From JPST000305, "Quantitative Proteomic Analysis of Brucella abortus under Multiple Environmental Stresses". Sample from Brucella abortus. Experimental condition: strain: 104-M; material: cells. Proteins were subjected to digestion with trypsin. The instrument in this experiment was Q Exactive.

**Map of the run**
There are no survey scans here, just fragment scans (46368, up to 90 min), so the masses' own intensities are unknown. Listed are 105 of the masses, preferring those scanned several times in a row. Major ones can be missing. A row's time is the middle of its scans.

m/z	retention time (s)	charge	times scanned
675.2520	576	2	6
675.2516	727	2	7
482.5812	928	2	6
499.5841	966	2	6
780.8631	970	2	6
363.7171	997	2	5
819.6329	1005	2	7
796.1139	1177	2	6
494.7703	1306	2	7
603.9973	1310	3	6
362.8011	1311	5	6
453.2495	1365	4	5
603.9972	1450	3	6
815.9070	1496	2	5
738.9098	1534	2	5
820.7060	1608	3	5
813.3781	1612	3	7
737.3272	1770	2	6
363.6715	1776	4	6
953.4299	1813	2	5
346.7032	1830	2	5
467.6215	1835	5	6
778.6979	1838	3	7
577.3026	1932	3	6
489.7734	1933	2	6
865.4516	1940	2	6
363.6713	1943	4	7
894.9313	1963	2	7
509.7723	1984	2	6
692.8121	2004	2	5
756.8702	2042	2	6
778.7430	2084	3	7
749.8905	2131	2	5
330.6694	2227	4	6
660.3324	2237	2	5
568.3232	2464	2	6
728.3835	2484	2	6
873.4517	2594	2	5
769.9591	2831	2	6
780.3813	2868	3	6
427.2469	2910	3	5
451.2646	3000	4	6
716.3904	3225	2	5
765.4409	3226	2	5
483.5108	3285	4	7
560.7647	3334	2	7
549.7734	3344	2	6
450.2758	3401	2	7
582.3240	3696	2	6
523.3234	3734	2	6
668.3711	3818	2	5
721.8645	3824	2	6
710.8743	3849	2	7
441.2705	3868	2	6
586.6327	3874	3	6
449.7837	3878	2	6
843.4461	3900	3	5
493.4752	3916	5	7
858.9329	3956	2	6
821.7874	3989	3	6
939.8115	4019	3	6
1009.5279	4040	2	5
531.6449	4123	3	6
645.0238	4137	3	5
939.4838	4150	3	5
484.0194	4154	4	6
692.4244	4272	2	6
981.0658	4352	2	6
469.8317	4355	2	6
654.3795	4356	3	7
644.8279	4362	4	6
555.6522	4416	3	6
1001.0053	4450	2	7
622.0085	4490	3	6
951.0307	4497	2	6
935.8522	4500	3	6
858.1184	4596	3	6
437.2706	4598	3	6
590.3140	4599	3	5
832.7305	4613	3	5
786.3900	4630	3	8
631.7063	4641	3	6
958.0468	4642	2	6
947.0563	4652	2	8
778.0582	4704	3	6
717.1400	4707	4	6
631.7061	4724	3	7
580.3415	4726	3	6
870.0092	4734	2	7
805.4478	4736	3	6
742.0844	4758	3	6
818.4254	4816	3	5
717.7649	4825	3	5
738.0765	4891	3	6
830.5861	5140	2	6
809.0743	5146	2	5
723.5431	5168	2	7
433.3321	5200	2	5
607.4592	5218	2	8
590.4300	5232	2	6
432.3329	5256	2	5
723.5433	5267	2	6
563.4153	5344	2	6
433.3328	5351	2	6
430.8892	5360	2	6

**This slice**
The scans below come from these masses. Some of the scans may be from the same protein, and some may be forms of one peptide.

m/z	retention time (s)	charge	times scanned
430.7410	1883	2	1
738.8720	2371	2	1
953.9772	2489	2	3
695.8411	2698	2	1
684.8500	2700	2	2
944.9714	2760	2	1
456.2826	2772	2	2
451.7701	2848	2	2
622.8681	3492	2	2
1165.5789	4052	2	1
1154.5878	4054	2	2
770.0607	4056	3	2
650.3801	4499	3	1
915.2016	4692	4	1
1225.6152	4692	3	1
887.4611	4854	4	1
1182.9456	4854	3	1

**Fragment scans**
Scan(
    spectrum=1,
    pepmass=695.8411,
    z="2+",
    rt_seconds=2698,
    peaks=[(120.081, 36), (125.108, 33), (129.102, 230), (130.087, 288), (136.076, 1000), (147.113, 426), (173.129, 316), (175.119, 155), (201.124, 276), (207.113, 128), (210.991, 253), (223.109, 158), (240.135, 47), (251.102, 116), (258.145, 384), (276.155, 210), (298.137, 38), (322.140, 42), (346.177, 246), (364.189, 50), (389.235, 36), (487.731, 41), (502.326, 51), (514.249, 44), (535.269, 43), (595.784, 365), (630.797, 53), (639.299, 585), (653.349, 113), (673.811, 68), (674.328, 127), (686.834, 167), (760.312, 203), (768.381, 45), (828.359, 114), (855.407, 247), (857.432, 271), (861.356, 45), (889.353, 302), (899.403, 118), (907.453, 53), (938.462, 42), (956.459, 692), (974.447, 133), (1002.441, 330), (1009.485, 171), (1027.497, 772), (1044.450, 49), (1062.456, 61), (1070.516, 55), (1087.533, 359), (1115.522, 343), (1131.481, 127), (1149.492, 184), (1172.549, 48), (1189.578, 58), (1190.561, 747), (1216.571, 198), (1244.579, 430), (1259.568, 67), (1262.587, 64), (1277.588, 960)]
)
Explained peaks: imm(Y) (136.076), y11 (1277.588), y9 (1027.497), y10 (1190.561), y8 (956.459), y11^2+ (639.299), b11 (1244.579), y1 (147.113), y2-18 (258.145), y10^2+ (595.784), a10 (1087.533), b10 (1115.522), b9 (1002.441), a2 (173.129), b8 (889.353), y1-17 (130.087), b2 (201.124), y7 (855.407), b3-18 (346.177), y1-18 (129.102), y2 (276.155), a11 (1216.571), y9-18 (1009.485), prec-18^2+ (686.834), int. SY-28 (223.109), a9 (974.447), int. SY (251.102), y5 (653.349), y11-18 (1259.568), y4 (502.326), b3 (364.189), y10-18 (1172.549), y6 (768.381), y9^2+ (514.249), int. SYA (322.140), y3 (389.235)
Top hit: ISYATSDELLEK with a sodium ion in place of a proton (+21.982 Da); the site is not settled
Probability correct: 90%
Protein: Aminotransferase (aspC, Q57C18)

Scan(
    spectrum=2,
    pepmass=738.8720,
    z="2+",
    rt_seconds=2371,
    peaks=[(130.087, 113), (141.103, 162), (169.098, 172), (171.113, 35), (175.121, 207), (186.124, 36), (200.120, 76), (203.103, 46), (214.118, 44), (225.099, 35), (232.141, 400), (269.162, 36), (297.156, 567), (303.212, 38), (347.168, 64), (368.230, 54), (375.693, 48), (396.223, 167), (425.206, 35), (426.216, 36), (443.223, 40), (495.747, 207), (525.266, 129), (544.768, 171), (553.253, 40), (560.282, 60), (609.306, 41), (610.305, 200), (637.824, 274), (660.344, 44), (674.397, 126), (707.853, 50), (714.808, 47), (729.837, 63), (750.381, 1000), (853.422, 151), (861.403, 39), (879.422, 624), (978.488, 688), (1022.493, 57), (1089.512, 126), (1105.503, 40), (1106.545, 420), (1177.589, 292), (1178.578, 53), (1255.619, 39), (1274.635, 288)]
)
Explained peaks: y6 (750.381), y8 (978.488), y7 (879.422), int. PAQ (297.156), y9 (1106.545), y10 (1177.589), y11 (1274.635), y11^2+ (637.824), y1 (175.121), int. PA (169.098), y9-18^2+ (544.768), int. PAQV (396.223), int. PA-28 (141.103), int. PAQVE (525.266), y9-17 (1089.512), y6^2+ (375.693), b2 (203.103), y7-18 (861.403)
Top hit: TTPAQVEPSLYDR
Probability correct: 99%
Protein: Aminotransferase (aspC, Q57C18)

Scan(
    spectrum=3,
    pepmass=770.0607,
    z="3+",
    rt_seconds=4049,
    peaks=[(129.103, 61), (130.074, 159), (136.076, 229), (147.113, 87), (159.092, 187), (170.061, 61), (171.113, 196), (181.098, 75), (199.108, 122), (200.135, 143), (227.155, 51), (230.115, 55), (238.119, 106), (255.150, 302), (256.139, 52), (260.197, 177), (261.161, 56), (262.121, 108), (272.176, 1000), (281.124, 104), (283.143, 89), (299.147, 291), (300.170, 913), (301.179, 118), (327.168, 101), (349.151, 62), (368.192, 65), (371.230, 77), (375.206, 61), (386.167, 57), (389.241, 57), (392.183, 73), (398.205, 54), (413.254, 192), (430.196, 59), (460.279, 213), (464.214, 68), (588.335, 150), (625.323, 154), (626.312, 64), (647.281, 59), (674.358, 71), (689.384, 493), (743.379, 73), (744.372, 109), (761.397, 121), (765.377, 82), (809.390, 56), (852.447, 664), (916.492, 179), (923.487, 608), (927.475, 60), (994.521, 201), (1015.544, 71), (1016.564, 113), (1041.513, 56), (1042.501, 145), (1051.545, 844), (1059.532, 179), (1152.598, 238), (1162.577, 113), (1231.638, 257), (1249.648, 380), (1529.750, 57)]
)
Explained peaks: a2 (272.176), b2 (300.170), y10 (1051.545), y7 (852.447), y8 (923.487), y6 (689.384), y12 (1249.648), y12-18 (1231.638), y11 (1152.598), imm(Y) (136.076), y4 (460.279), y9 (994.521), int. PT-28 (171.113), b3 (413.254), imm(W) (159.092), b9 (1059.532), y2 (260.197), y12^2+ (625.323), y5 (588.335), b9-17 (1042.501), int. PT (199.108), b6 (761.397), b6-17 (744.372), int. FN (262.121), int. PTGA (327.168), y1 (147.113), y15-18^2+ (765.377), y3-18 (371.230), int. PT-18 (181.098), b6-18 (743.379), b5 (674.358), int. AYTQ (464.214), int. FNS (349.151), int. IFN (375.206), y1-18 (129.103), b8-18 (927.475), int. TQAE (430.196), y3 (389.241), int. NSPS (386.167), y15-18 (1529.750), int. IF (261.161), b9-18 (1041.513), y16-17^2+ (809.390), int. TQ (230.115), int. PTGAA (398.205)
Top hit: WLIFNSPSNPTGAAYTQAELK
Probability correct: 99%
Protein: Aminotransferase (aspC, Q57C18)

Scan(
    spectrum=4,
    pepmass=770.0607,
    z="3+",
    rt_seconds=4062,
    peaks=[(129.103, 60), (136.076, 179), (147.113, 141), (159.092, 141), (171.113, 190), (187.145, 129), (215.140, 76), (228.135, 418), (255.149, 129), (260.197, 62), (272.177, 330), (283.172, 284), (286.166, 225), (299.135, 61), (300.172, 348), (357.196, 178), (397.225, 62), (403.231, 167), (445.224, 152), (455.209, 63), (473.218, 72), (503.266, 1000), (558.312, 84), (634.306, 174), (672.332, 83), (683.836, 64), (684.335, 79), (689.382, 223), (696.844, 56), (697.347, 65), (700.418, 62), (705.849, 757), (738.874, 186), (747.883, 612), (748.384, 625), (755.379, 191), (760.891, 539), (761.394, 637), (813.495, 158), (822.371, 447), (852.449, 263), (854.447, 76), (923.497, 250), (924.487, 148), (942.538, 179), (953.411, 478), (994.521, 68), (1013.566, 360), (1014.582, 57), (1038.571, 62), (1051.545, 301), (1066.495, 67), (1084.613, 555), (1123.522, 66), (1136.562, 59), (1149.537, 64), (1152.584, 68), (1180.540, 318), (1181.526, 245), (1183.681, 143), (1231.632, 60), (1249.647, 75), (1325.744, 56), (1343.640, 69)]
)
Same precursor as scan 3 and at about the same time. The peaks in common include that scan's y1, y2, y6, y7, y9, y10, y11 and y12.
Explained peaks: b6 (761.394), b2 (300.172), a2 (272.177), y10 (1051.545), y7 (852.449), y6 (689.382), imm(Y) (136.076), imm(W) (159.092), y1 (147.113), y12 (1249.647), y11 (1152.584), y9 (994.521), y2 (260.197), int. NSP (299.135), y1-18 (129.103), y12-18 (1231.632)
Top hit: WLIFNSPSNPTGAAYTQAELK
Probability correct: 99%
Protein: Aminotransferase (aspC, Q57C18)

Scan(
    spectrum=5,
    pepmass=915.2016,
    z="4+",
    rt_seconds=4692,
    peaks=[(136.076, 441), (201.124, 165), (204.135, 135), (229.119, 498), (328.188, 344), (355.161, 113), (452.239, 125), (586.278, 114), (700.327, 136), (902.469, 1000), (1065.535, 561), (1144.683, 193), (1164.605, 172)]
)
Explained peaks: y9 (902.469), y10 (1065.535), b2 (229.119), imm(Y) (136.076), b3 (328.188), y11 (1164.605), a2 (201.124), y2 (204.135), int. PEGA (355.161)
Top hit: DLVVSMLNQATGLQC(+57.02)PTPEGAFYVYPSC(+57.02)AGLIGK via the M+1 peak
Probability correct: 40%
Other candidates: DLVVSMLN(+0.98)QATGLQC(+57.02)PTPEGAFYVYPSC(+57.02)AGLIGK (confidence 10%); none of these (confidence 50%)
The extra dalton could be deamidation or an isotope peak.
Protein: Aminotransferase (aspC, Q57C18), if the peptide is right

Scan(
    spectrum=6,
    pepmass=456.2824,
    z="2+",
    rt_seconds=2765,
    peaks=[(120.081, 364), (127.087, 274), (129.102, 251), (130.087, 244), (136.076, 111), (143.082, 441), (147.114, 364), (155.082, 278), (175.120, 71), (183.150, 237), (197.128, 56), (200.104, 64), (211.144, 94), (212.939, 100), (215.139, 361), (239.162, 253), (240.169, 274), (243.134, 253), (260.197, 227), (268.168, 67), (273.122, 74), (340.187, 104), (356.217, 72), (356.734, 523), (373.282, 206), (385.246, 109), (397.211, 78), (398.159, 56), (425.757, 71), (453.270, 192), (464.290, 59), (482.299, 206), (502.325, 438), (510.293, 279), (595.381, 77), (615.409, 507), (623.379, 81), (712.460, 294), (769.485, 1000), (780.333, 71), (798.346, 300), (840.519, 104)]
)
Explained peaks: y7 (769.485), y6^2+ (356.734), y5 (615.409), b2 (143.082), y4 (502.325), y1 (147.114), int. IE-28 (215.139), y6 (712.460), int. GP (155.082), int. GP-28 (127.087), int. IE (243.134), y1-18 (129.102), y1-17 (130.087), int. PI-28 (183.150), y2 (260.197), y3 (373.282), int. PIEL (453.270), y7^2+ (385.246), y8 (840.519), int. PIE (340.187), int. PI (211.144), int. GPIE (397.211), int. IEL (356.217), int. GPI (268.168), b3 (200.104)
Top hit: AAGPIELIK
Probability correct: 99%
Protein: Aminotransferase (aspC, Q57C18)

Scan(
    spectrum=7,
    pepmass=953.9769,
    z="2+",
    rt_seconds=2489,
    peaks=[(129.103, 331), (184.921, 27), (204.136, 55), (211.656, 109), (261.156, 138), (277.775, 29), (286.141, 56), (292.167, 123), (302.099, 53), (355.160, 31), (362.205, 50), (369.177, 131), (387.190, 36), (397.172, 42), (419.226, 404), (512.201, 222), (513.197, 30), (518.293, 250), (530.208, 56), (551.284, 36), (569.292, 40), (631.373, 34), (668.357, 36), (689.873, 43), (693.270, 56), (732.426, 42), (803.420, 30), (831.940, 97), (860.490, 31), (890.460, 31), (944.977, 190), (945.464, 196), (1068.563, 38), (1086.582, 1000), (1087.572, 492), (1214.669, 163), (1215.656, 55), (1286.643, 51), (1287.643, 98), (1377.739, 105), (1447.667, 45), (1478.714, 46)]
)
Explained peaks: y11 (1086.582), y5 (419.226), y1-18 (129.103), y6 (518.293), b5-18 (512.201), prec-17^2+ (945.464), prec-18^2+ (944.977), y12 (1214.669), y3 (261.156), int. YK (292.167), y13 (1377.739), y16^2+ (831.940), b5 (530.208), int. N(+0.98)GL (286.141), b6 (693.270), y2 (204.136), b3 (302.099), y4 (362.205), b4-18 (397.172), y8 (732.426), int. PEQTI (569.292), y11-18 (1068.563), int. PEQTIV (668.357), y7 (631.373), int. PEQ (355.160), y9 (860.490), y15^2+ (803.420)
Top hit: EN(+0.98)GLDYKPEQTIVGTGGK
Probability correct: 98%
Protein: Aminotransferase (aspC, Q57C18)

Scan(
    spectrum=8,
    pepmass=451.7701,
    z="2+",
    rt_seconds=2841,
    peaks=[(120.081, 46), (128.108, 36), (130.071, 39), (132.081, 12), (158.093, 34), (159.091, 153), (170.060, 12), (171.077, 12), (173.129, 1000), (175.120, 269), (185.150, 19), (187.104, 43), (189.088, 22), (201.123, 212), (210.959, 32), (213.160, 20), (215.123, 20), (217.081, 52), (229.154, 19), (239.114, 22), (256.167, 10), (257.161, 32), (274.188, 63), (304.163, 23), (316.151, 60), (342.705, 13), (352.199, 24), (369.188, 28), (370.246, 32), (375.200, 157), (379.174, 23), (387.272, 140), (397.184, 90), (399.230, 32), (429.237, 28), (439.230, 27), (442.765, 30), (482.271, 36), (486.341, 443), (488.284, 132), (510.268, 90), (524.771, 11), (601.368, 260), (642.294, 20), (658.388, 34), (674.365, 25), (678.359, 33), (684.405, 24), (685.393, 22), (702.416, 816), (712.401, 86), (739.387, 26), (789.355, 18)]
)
Explained peaks: a2 (173.129), y6 (702.416), y4 (486.341), y1 (175.120), y5 (601.368), b2 (201.123), y3 (387.272), y2 (274.188), int. TDV (316.151), int. TD (217.081), y1-17 (158.093), y2-17 (257.161), y3-17 (370.246), prec-18^2+ (442.765), int. LTDV (429.237), y6-18 (684.405), int. TD-28 (189.088), y6-17 (685.393), int. VL (213.160), y6-18^2+ (342.705)
Top hit: SLTDVLVR
Probability correct: 99%
Protein: Aminotransferase (aspC, Q57C18)

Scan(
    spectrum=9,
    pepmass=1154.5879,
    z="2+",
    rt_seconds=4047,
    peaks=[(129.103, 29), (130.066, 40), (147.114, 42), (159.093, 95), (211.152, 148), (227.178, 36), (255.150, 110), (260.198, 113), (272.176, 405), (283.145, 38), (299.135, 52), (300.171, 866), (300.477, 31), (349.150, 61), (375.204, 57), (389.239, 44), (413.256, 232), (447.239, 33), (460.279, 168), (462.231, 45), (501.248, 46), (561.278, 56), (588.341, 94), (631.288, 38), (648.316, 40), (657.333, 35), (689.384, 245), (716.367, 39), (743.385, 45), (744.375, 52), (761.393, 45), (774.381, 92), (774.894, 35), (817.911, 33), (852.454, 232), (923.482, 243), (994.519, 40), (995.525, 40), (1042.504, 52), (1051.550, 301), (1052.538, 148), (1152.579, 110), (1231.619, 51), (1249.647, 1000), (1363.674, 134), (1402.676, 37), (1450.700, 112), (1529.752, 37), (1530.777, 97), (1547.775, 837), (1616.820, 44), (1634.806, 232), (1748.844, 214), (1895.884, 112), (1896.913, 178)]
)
The same neutral mass as scan 3, in a different charge state and at about the same time. Shared peaks include that scan's y5, y6, y7, y8, y9, y10, y11 and y12.
Explained peaks: y12 (1249.647), b2 (300.171), y15 (1547.775), a2 (272.176), y10 (1051.550), y6 (689.384), y8 (923.482), b3 (413.256), y7 (852.454), y16 (1634.806), y17 (1748.844), y4 (460.279), y20-18^2+ (1052.538), y13 (1363.674), y2 (260.198), y18 (1895.884), y14 (1450.700), y11 (1152.579), imm(W) (159.093), y5 (588.341), y15^2+ (774.381), int. FNS (349.150), int. IFN (375.204), b9-17 (1042.504), int. NSP (299.135), b6-17 (744.375), y12-18 (1231.619), b6 (761.393), b6-18 (743.385), y3 (389.239), y16-18 (1616.820), y1 (147.114), y9 M+1 (995.525), y9 (994.519), y15-18 (1529.752), int. LI (227.178), b5-17 (657.333), y16^2+ (817.911), y1-18 (129.103)
Top hit: WLIFNSPSNPTGAAYTQAELK
Probability correct: 99%
Protein: Aminotransferase (aspC, Q57C18)

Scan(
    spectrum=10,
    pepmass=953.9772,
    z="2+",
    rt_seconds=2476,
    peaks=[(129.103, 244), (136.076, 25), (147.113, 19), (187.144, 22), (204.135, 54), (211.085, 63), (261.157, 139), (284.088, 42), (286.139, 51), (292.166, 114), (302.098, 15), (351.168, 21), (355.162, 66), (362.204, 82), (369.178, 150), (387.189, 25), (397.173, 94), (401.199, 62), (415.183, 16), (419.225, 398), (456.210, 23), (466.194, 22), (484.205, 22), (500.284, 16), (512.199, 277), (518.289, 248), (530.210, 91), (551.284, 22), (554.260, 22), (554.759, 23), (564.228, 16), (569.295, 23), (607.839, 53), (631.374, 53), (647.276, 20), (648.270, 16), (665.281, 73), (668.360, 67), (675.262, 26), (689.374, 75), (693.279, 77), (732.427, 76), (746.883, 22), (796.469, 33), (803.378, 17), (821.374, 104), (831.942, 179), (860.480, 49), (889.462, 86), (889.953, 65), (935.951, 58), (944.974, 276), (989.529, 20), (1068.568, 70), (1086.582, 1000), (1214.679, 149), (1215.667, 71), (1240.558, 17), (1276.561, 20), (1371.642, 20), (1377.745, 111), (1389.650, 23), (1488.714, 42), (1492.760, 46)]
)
The same precursor as scan 7 and at about the same time. The peaks in common include that scan's y6, y7, y8, y9, y11, y12, y13 and y16^2+.
Explained peaks: y11 (1086.582), y5 (419.225), b5-18 (512.199), prec-18^2+ (944.974), y6 (518.289), y1-18 (129.103), y16^2+ (831.942), y12 (1214.679), y3 (261.157), int. YK (292.166), y13 (1377.745), b7 (821.374), b4-18 (397.173), b5 (530.210), y17^2+ (889.462), y4 (362.204), b6 (693.279), y8 (732.427), y13^2+ (689.374), a6 (665.281), y11-18 (1068.568), int. PEQTIV (668.360), int. PEQ (355.162), y2 (204.135), y7 (631.374), y12^2+ (607.839), int. N(+0.98)GL (286.139), y9 (860.480), y14 (1492.760), b3-18 (284.088), b13 (1488.714), b6-18 (675.262), a4 (387.189), imm(Y) (136.076), int. PEQTI (569.295), int. PEQT (456.210), b12 (1389.650), y14^2+ (746.883), b11 (1276.561), y10 (989.529), b12-18 (1371.642), y1 (147.113), y6-18 (500.284), b4 (415.183), b3 (302.098)
Top hit: EN(+0.98)GLDYKPEQTIVGTGGK
Probability correct: 98%
Protein: Aminotransferase (aspC, Q57C18)

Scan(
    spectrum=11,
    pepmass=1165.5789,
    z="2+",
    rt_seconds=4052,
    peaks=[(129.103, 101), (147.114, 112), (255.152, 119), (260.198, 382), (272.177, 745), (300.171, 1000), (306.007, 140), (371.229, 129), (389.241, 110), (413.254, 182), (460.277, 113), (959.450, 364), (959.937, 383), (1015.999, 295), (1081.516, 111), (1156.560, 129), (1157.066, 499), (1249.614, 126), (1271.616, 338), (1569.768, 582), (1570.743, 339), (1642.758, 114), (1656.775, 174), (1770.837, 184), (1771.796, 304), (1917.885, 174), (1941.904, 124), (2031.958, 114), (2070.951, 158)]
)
Explained peaks: none
Top hit: unassigned

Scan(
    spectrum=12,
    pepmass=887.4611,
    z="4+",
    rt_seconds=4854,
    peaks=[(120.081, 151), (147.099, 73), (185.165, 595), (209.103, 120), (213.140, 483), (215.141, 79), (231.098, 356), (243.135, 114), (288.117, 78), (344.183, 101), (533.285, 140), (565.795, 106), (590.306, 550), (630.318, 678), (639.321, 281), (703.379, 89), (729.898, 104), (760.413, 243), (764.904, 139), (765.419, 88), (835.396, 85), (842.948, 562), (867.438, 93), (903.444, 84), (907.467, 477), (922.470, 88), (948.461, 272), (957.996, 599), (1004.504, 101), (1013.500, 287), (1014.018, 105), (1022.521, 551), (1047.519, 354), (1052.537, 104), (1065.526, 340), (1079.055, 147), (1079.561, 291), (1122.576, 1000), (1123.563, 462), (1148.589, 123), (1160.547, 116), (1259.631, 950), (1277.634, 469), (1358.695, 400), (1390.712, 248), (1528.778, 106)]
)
Explained peaks: y11 (1122.576), y12 (1259.631), y12^2+ (630.318), y19^2+ (957.996), a2 (185.165), y17^2+ (842.948), y20^2+ (1022.521), y5 (590.306), y8 (907.467), b11 (1277.634), y13 (1358.695), int. ET (231.098), b9 (1047.519), y21^2+ M+1 (1079.561), y20-18^2+ (1013.500), b11^2+ (639.321), b8 (948.461), b12 (1390.712), y7 (760.413), imm(F) (120.081), y21^2+ (1079.055), y4 (533.285), y15^2+ (764.904), b10 (1148.589), int. IE (243.135), y15 (1528.778), b10-18^2+ (565.795), y20-17^2+ (1014.018), int. IET (344.183), b15^2+ (867.438), y6 (703.379), int. TEG (288.117)
Top hit: VIETDKDFVTELLETEGVAVVHGSAFGLGPNFR
Probability correct: 99%
Protein: Aminotransferase (aspC, Q57C18)

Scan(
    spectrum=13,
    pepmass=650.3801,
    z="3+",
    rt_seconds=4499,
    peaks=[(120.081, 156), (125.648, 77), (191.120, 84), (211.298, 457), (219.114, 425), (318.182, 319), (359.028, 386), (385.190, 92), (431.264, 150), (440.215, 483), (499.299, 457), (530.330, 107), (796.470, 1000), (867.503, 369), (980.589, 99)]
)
Explained peaks: y8 (796.470), int. PLND (440.215), y5 (499.299), b2 (219.114), y9 (867.503), b3 (318.182), imm(F) (120.081), b4 (431.264), b5 (530.330), y10 (980.589), a2 (191.120)
Top hit: AFVLVPLNDIAPSLPVGAR
Probability correct: 90%
Protein: 2-amino-4-hydroxy-6-hydroxymethyldihydropteridine pyrophosphokinase (folK, Q57D99)

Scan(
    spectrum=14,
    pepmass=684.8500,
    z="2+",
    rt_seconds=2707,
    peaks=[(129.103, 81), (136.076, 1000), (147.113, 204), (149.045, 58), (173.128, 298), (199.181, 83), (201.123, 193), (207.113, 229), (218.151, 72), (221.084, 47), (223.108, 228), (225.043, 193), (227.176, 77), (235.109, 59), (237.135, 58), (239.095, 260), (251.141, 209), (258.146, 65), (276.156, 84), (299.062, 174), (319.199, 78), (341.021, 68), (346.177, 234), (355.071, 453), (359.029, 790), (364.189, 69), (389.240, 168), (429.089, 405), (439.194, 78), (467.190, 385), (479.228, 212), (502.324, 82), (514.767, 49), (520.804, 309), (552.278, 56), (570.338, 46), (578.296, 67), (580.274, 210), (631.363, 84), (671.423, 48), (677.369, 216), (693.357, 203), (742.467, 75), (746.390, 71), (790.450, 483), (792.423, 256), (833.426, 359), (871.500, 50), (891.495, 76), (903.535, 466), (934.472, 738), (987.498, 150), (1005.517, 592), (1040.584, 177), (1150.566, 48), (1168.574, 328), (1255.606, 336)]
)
Compared with scan 1, the neutral mass is about 21.98 Da lighter. The peaks in common include scan 1's b2, b3, y1, y2, y3 and y4. Moved by the same mass: that scan's y5 to 631.363, y6 to 746.390, y7 to 833.426, y8 to 934.472, y9 to 1005.517.
Explained peaks: imm(Y) (136.076), y8 (934.472), y9 (1005.517), y7 (833.426), y11 (1255.606), y10 (1168.574), a2 (173.128), b3-18 (346.177), int. YA-28 (207.113), y1 (147.113), b2 (201.123), y3 (389.240), y9-18 (987.498), y5 (631.363), y2 (276.156), int. LL-28 (199.181), y4 (502.324), y1-18 (129.103), int. LL (227.176), y6 (746.390), b3 (364.189), y2-18 (258.146), int. YA (235.109), y10-18 (1150.566)
Top hit: ISYATSDELLEK
Probability correct: 99%
Protein: Aminotransferase (aspC, Q57C18)

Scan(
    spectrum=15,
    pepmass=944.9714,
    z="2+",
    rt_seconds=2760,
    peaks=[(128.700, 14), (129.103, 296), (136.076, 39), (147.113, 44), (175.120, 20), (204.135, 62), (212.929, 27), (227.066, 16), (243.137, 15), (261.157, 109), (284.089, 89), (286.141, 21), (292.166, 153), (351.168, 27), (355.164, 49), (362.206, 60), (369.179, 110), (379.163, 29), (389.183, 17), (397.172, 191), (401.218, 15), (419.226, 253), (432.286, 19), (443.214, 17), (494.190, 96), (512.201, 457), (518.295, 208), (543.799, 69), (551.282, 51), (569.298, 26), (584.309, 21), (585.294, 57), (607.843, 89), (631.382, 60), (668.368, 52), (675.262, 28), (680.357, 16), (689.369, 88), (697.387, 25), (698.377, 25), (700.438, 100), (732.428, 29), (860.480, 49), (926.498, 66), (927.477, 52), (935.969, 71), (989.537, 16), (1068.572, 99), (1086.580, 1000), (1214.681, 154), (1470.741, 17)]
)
Against scan 7, this peptide measures about 18.01 Da lighter. Recurring here: scan 7's y4, y5, y6, y7, y8, y9, y11 and y12. Shifted by that mass: scan 7's b3 to 284.089, b5 to 512.201, b6 to 675.262.
Explained peaks: y11 (1086.580), b5 (512.201), y1-18 (129.103), y5 (419.226), y6 (518.295), b4 (397.172), y12 (1214.681), int. YK (292.166), a4 (369.179), y3 (261.157), y11-18 (1068.572), b5-18 (494.190), b3 (284.089), y12^2+ (607.843), y13^2+ (689.369), prec-18^2+ (935.969), y11^2+ (543.799), y2 (204.135), y4 (362.206), y7 (631.382), int. PEQTIV (668.368), int. PEQ (355.164), y9 (860.480), y1 (147.113), imm(Y) (136.076), b4-18 (379.163), y8 (732.428), b6 (675.262), int. PEQTI (569.298), int. GLD (286.141), b2 (227.066), y10 (989.537), y5-18 (401.218)
Top hit: EN(-17.03)GLDYKPEQTIVGTGGK
Probability correct: 75%
Other candidates: none of these (confidence 25%)
Protein: Aminotransferase (aspC, Q57C18), if the peptide is right

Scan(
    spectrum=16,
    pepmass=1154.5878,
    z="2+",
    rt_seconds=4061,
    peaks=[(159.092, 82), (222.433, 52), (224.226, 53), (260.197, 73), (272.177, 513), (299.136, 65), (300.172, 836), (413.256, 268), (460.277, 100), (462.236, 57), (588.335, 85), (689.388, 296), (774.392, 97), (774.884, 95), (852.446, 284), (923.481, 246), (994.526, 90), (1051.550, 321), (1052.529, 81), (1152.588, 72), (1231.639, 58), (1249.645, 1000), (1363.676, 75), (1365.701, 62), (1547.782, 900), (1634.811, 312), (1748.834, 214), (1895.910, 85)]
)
The same precursor as scan 9 and at about the same time. The peaks in common include that scan's y11, y12, y13, y15, y15^2+, y16, y17 and y18.
Explained peaks: y12 (1249.645), y15 (1547.782), b2 (300.172), a2 (272.177), y10 (1051.550), y16 (1634.811), y6 (689.388), y7 (852.446), b3 (413.256), y8 (923.481), y17 (1748.834), y4 (460.277), y15^2+ (774.392), y9 (994.526), y18 (1895.910), y5 (588.335), imm(W) (159.092), y20-18^2+ (1052.529), y13 (1363.676), y2 (260.197), y11 (1152.588), int. NSP (299.136), y12-18 (1231.639), int. IFNS (462.236)
Top hit: WLIFNSPSNPTGAAYTQAELK
Probability correct: 99%
Protein: Aminotransferase (aspC, Q57C18)

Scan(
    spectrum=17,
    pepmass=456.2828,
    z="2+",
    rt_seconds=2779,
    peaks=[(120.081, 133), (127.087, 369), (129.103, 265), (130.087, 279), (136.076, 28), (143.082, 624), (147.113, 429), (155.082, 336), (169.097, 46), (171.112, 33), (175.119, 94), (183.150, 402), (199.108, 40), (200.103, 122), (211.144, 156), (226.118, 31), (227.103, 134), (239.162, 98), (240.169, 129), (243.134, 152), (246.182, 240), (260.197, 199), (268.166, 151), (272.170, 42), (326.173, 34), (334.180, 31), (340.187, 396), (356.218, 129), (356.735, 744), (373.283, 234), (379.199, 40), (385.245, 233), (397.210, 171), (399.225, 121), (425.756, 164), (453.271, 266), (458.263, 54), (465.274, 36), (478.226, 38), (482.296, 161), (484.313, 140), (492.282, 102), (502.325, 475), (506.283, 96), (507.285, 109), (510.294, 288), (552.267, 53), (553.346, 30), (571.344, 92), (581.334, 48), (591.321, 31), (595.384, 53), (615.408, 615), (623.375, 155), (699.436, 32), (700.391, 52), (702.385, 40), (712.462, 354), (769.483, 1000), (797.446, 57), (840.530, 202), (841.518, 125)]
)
The same precursor as scan 6 and at about the same time. Shared peaks include that scan's y2, y3, y4, y5, y6, y6^2+, y7 and y7^2+.
Explained peaks: y7 (769.483), y6^2+ (356.735), b2 (143.082), y5 (615.408), y4 (502.325), y1 (147.113), int. PI-28 (183.150), int. PIE (340.187), int. GP-28 (127.087), y6 (712.462), int. GP (155.082), y1-17 (130.087), int. PIEL (453.271), y1-18 (129.103), y3 (373.283), y7^2+ (385.245), y2 (260.197), int. GPIE (397.210), int. PI (211.144), int. IE (243.134), int. GPI (268.166), y4-18 (484.313), int. IEL (356.218), b3 (200.103), int. AGP (226.118)
Top hit: AAGPIELIK
Probability correct: 99%
Protein: Aminotransferase (aspC, Q57C18)

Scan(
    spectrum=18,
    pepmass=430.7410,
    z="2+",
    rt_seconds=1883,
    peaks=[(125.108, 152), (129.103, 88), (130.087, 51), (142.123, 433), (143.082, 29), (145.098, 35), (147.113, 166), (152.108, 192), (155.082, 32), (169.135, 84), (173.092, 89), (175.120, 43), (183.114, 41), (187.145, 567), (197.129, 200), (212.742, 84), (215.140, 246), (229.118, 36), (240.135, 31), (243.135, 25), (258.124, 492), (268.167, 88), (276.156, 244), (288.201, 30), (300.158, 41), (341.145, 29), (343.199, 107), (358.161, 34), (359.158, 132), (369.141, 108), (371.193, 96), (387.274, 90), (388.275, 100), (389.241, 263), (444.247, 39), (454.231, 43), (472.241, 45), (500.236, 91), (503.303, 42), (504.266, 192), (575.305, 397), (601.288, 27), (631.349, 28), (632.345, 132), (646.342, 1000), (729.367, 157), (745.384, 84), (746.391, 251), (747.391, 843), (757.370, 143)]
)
Explained peaks: y6 (646.342), y7 (747.391), a2 (187.145), y5 (575.305), y3 (389.241), b2 (215.140), y2 (276.156), b2-18 (197.129), y4 (504.266), y1 (147.113), int. TAAD (359.158), int. AADL (371.193), int. TA (173.092), b3-18 (268.167), y1-18 (129.103), y1-17 (130.087), b5 (472.241), b5-18 (454.231), int. ADL (300.158), a5 (444.247), int. DL (229.118), int. TA-28 (145.098), int. DLE (358.161), int. TA-18 (155.082), int. AA (143.082), int. LE (243.135)
Top hit: LTAADLEK
Probability correct: 99%
Protein: Aminotransferase (aspC, Q57C18)

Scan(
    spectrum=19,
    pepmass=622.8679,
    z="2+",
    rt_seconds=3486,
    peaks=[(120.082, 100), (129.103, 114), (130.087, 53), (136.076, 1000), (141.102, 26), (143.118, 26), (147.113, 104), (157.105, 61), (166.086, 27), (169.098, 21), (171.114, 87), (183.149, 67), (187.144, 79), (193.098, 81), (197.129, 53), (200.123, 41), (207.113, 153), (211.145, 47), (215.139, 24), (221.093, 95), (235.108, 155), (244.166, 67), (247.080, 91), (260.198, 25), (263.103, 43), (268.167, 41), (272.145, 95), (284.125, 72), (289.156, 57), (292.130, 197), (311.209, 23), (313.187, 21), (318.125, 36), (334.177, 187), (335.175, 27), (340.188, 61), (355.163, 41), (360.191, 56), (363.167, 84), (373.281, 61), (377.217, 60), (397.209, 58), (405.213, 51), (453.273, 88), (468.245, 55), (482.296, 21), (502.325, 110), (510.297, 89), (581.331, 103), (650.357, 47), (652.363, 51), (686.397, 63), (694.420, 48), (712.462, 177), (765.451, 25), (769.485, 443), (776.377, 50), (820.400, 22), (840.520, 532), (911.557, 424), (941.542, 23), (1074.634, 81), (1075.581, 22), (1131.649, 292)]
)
Against scan 17, the neutral mass is about 333.17 Da heavier. The peaks in common include that scan's y1, y2, y3, y4, y6 and y7.
Explained peaks: imm(Y) (136.076), y8 (840.520), y7 (769.485), y9 (911.557), y11 (1131.649), int. GYA (292.130), b3 (334.177), y6 (712.462), int. YA (235.108), int. YA-28 (207.113), y1-18 (129.103), y4 (502.325), y1 (147.113), int. GY (221.093), int. PIEL (453.273), b2 (171.114), int. GYAA (363.167), int. GY-28 (193.098), y10 (1074.634), int. PI-28 (183.149), int. PIE (340.188), y3 (373.281), a4 (377.217), int. GPIE (397.209), y1-17 (130.087), b4 (405.213), int. PI (211.145), int. GPI (268.167), a2 (143.118), y2 (260.198)
Top hit: IGYAAGPIELIK
Probability correct: 99%
Protein: Aminotransferase (aspC, Q57C18)

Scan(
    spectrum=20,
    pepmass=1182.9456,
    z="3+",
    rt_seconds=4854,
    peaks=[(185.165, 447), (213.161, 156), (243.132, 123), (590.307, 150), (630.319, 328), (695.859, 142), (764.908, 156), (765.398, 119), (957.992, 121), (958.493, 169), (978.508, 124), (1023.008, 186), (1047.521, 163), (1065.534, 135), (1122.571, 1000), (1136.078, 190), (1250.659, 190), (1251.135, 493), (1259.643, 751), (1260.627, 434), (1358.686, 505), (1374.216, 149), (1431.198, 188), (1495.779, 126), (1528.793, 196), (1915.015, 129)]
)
The same neutral mass as scan 12, at another charge and at about the same time. Recurring here: scan 12's y5, y11, y12, y12^2+, y13, y15, y15^2+ and y19^2+.
Explained peaks: y11 (1122.571), y12 (1259.643), y13 (1358.686), a2 (185.165), y12^2+ (630.319), y15 (1528.793), b21-17^2+ (1136.078), y24^2+ (1250.659), y19^2+ M+1 (958.493), b9 (1047.521), y15^2+ (764.908), b2 (213.161), y5 (590.307), b12^2+ (695.859), y10 (1065.534), y19 (1915.015), y9 (978.508), int. IE (243.132), y19^2+ (957.992)
Top hit: VIETDKDFVTELLETEGVAVVHGSAFGLGPNFR
Probability correct: 90%
Protein: Aminotransferase (aspC, Q57C18)

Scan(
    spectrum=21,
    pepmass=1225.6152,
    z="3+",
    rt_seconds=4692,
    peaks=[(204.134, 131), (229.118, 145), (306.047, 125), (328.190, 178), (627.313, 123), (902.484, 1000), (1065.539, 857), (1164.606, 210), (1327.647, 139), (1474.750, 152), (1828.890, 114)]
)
Explained peaks: y9 (902.484), y10 (1065.539), y11 (1164.606), b3 (328.190), y13 (1474.750), b2 (229.118), y2 (204.134), y17 (1828.890)
Top hit: DLVVSM(+15.99)LNQATGLQC(+57.02)PTPEGAFYVYPSC(+57.02)AGLIGK via the M+2 peak
Probability correct: 80%
Other candidates: DLVVSM(+15.99)LN(+0.98)QATGLQC(+57.02)PTPEGAFYVYPSC(+57.02)AGLIGK via the M+1 peak (confidence 5%); none of these (confidence 15%)
The extra dalton could be deamidation or an isotope peak.
Protein: Aminotransferase (aspC, Q57C18)

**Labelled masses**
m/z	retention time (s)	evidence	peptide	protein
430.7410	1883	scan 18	LTAADLEK	aspC
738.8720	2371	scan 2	TTPAQVEPSLYDR	aspC
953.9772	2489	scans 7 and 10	EN(+0.98)GLDYKPEQTIVGTGGK	aspC
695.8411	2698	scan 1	ISYATSDELLEK and a sodium ion in place of a proton (+21.982 Da), position not fixed by the fragments	aspC
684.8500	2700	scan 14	ISYATSDELLEK	aspC
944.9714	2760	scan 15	EN(-17.03)GLDYKPEQTIVGTGGK (uncertain)	aspC, if the peptide is right
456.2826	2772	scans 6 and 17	AAGPIELIK	aspC
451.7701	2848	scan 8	SLTDVLVR	aspC
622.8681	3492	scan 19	IGYAAGPIELIK	aspC
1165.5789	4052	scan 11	unknown	-
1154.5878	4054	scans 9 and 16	WLIFNSPSNPTGAAYTQAELK	aspC
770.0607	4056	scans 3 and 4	WLIFNSPSNPTGAAYTQAELK	aspC
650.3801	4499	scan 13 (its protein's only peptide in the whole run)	AFVLVPLNDIAPSLPVGAR	folK (rests on one peptide)
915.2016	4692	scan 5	DLVVSMLNQATGLQC(+57.02)PTPEGAFYVYPSC(+57.02)AGLIGK via the M+1 peak (only a guess)	aspC, if the peptide is right
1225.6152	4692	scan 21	DLVVSM(+15.99)LNQATGLQC(+57.02)PTPEGAFYVYPSC(+57.02)AGLIGK via the M+2 peak (uncertain)	aspC
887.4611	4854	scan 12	VIETDKDFVTELLETEGVAVVHGSAFGLGPNFR	aspC
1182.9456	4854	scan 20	VIETDKDFVTELLETEGVAVVHGSAFGLGPNFR	aspC

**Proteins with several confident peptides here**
- Scans 1, 2, 3, 4, 6, 7, 8, 9, 10, 12, 14, 16, 17, 18, 19, 20 and 21: 10 peptides of Aminotransferase (aspC, Q57C18). These scans cover residues 84-101, 152-159, 167-195, 218-230, 248-259, 303-336 and 343-387 of its 400 residues. Scans 5 and 15 may belong here too.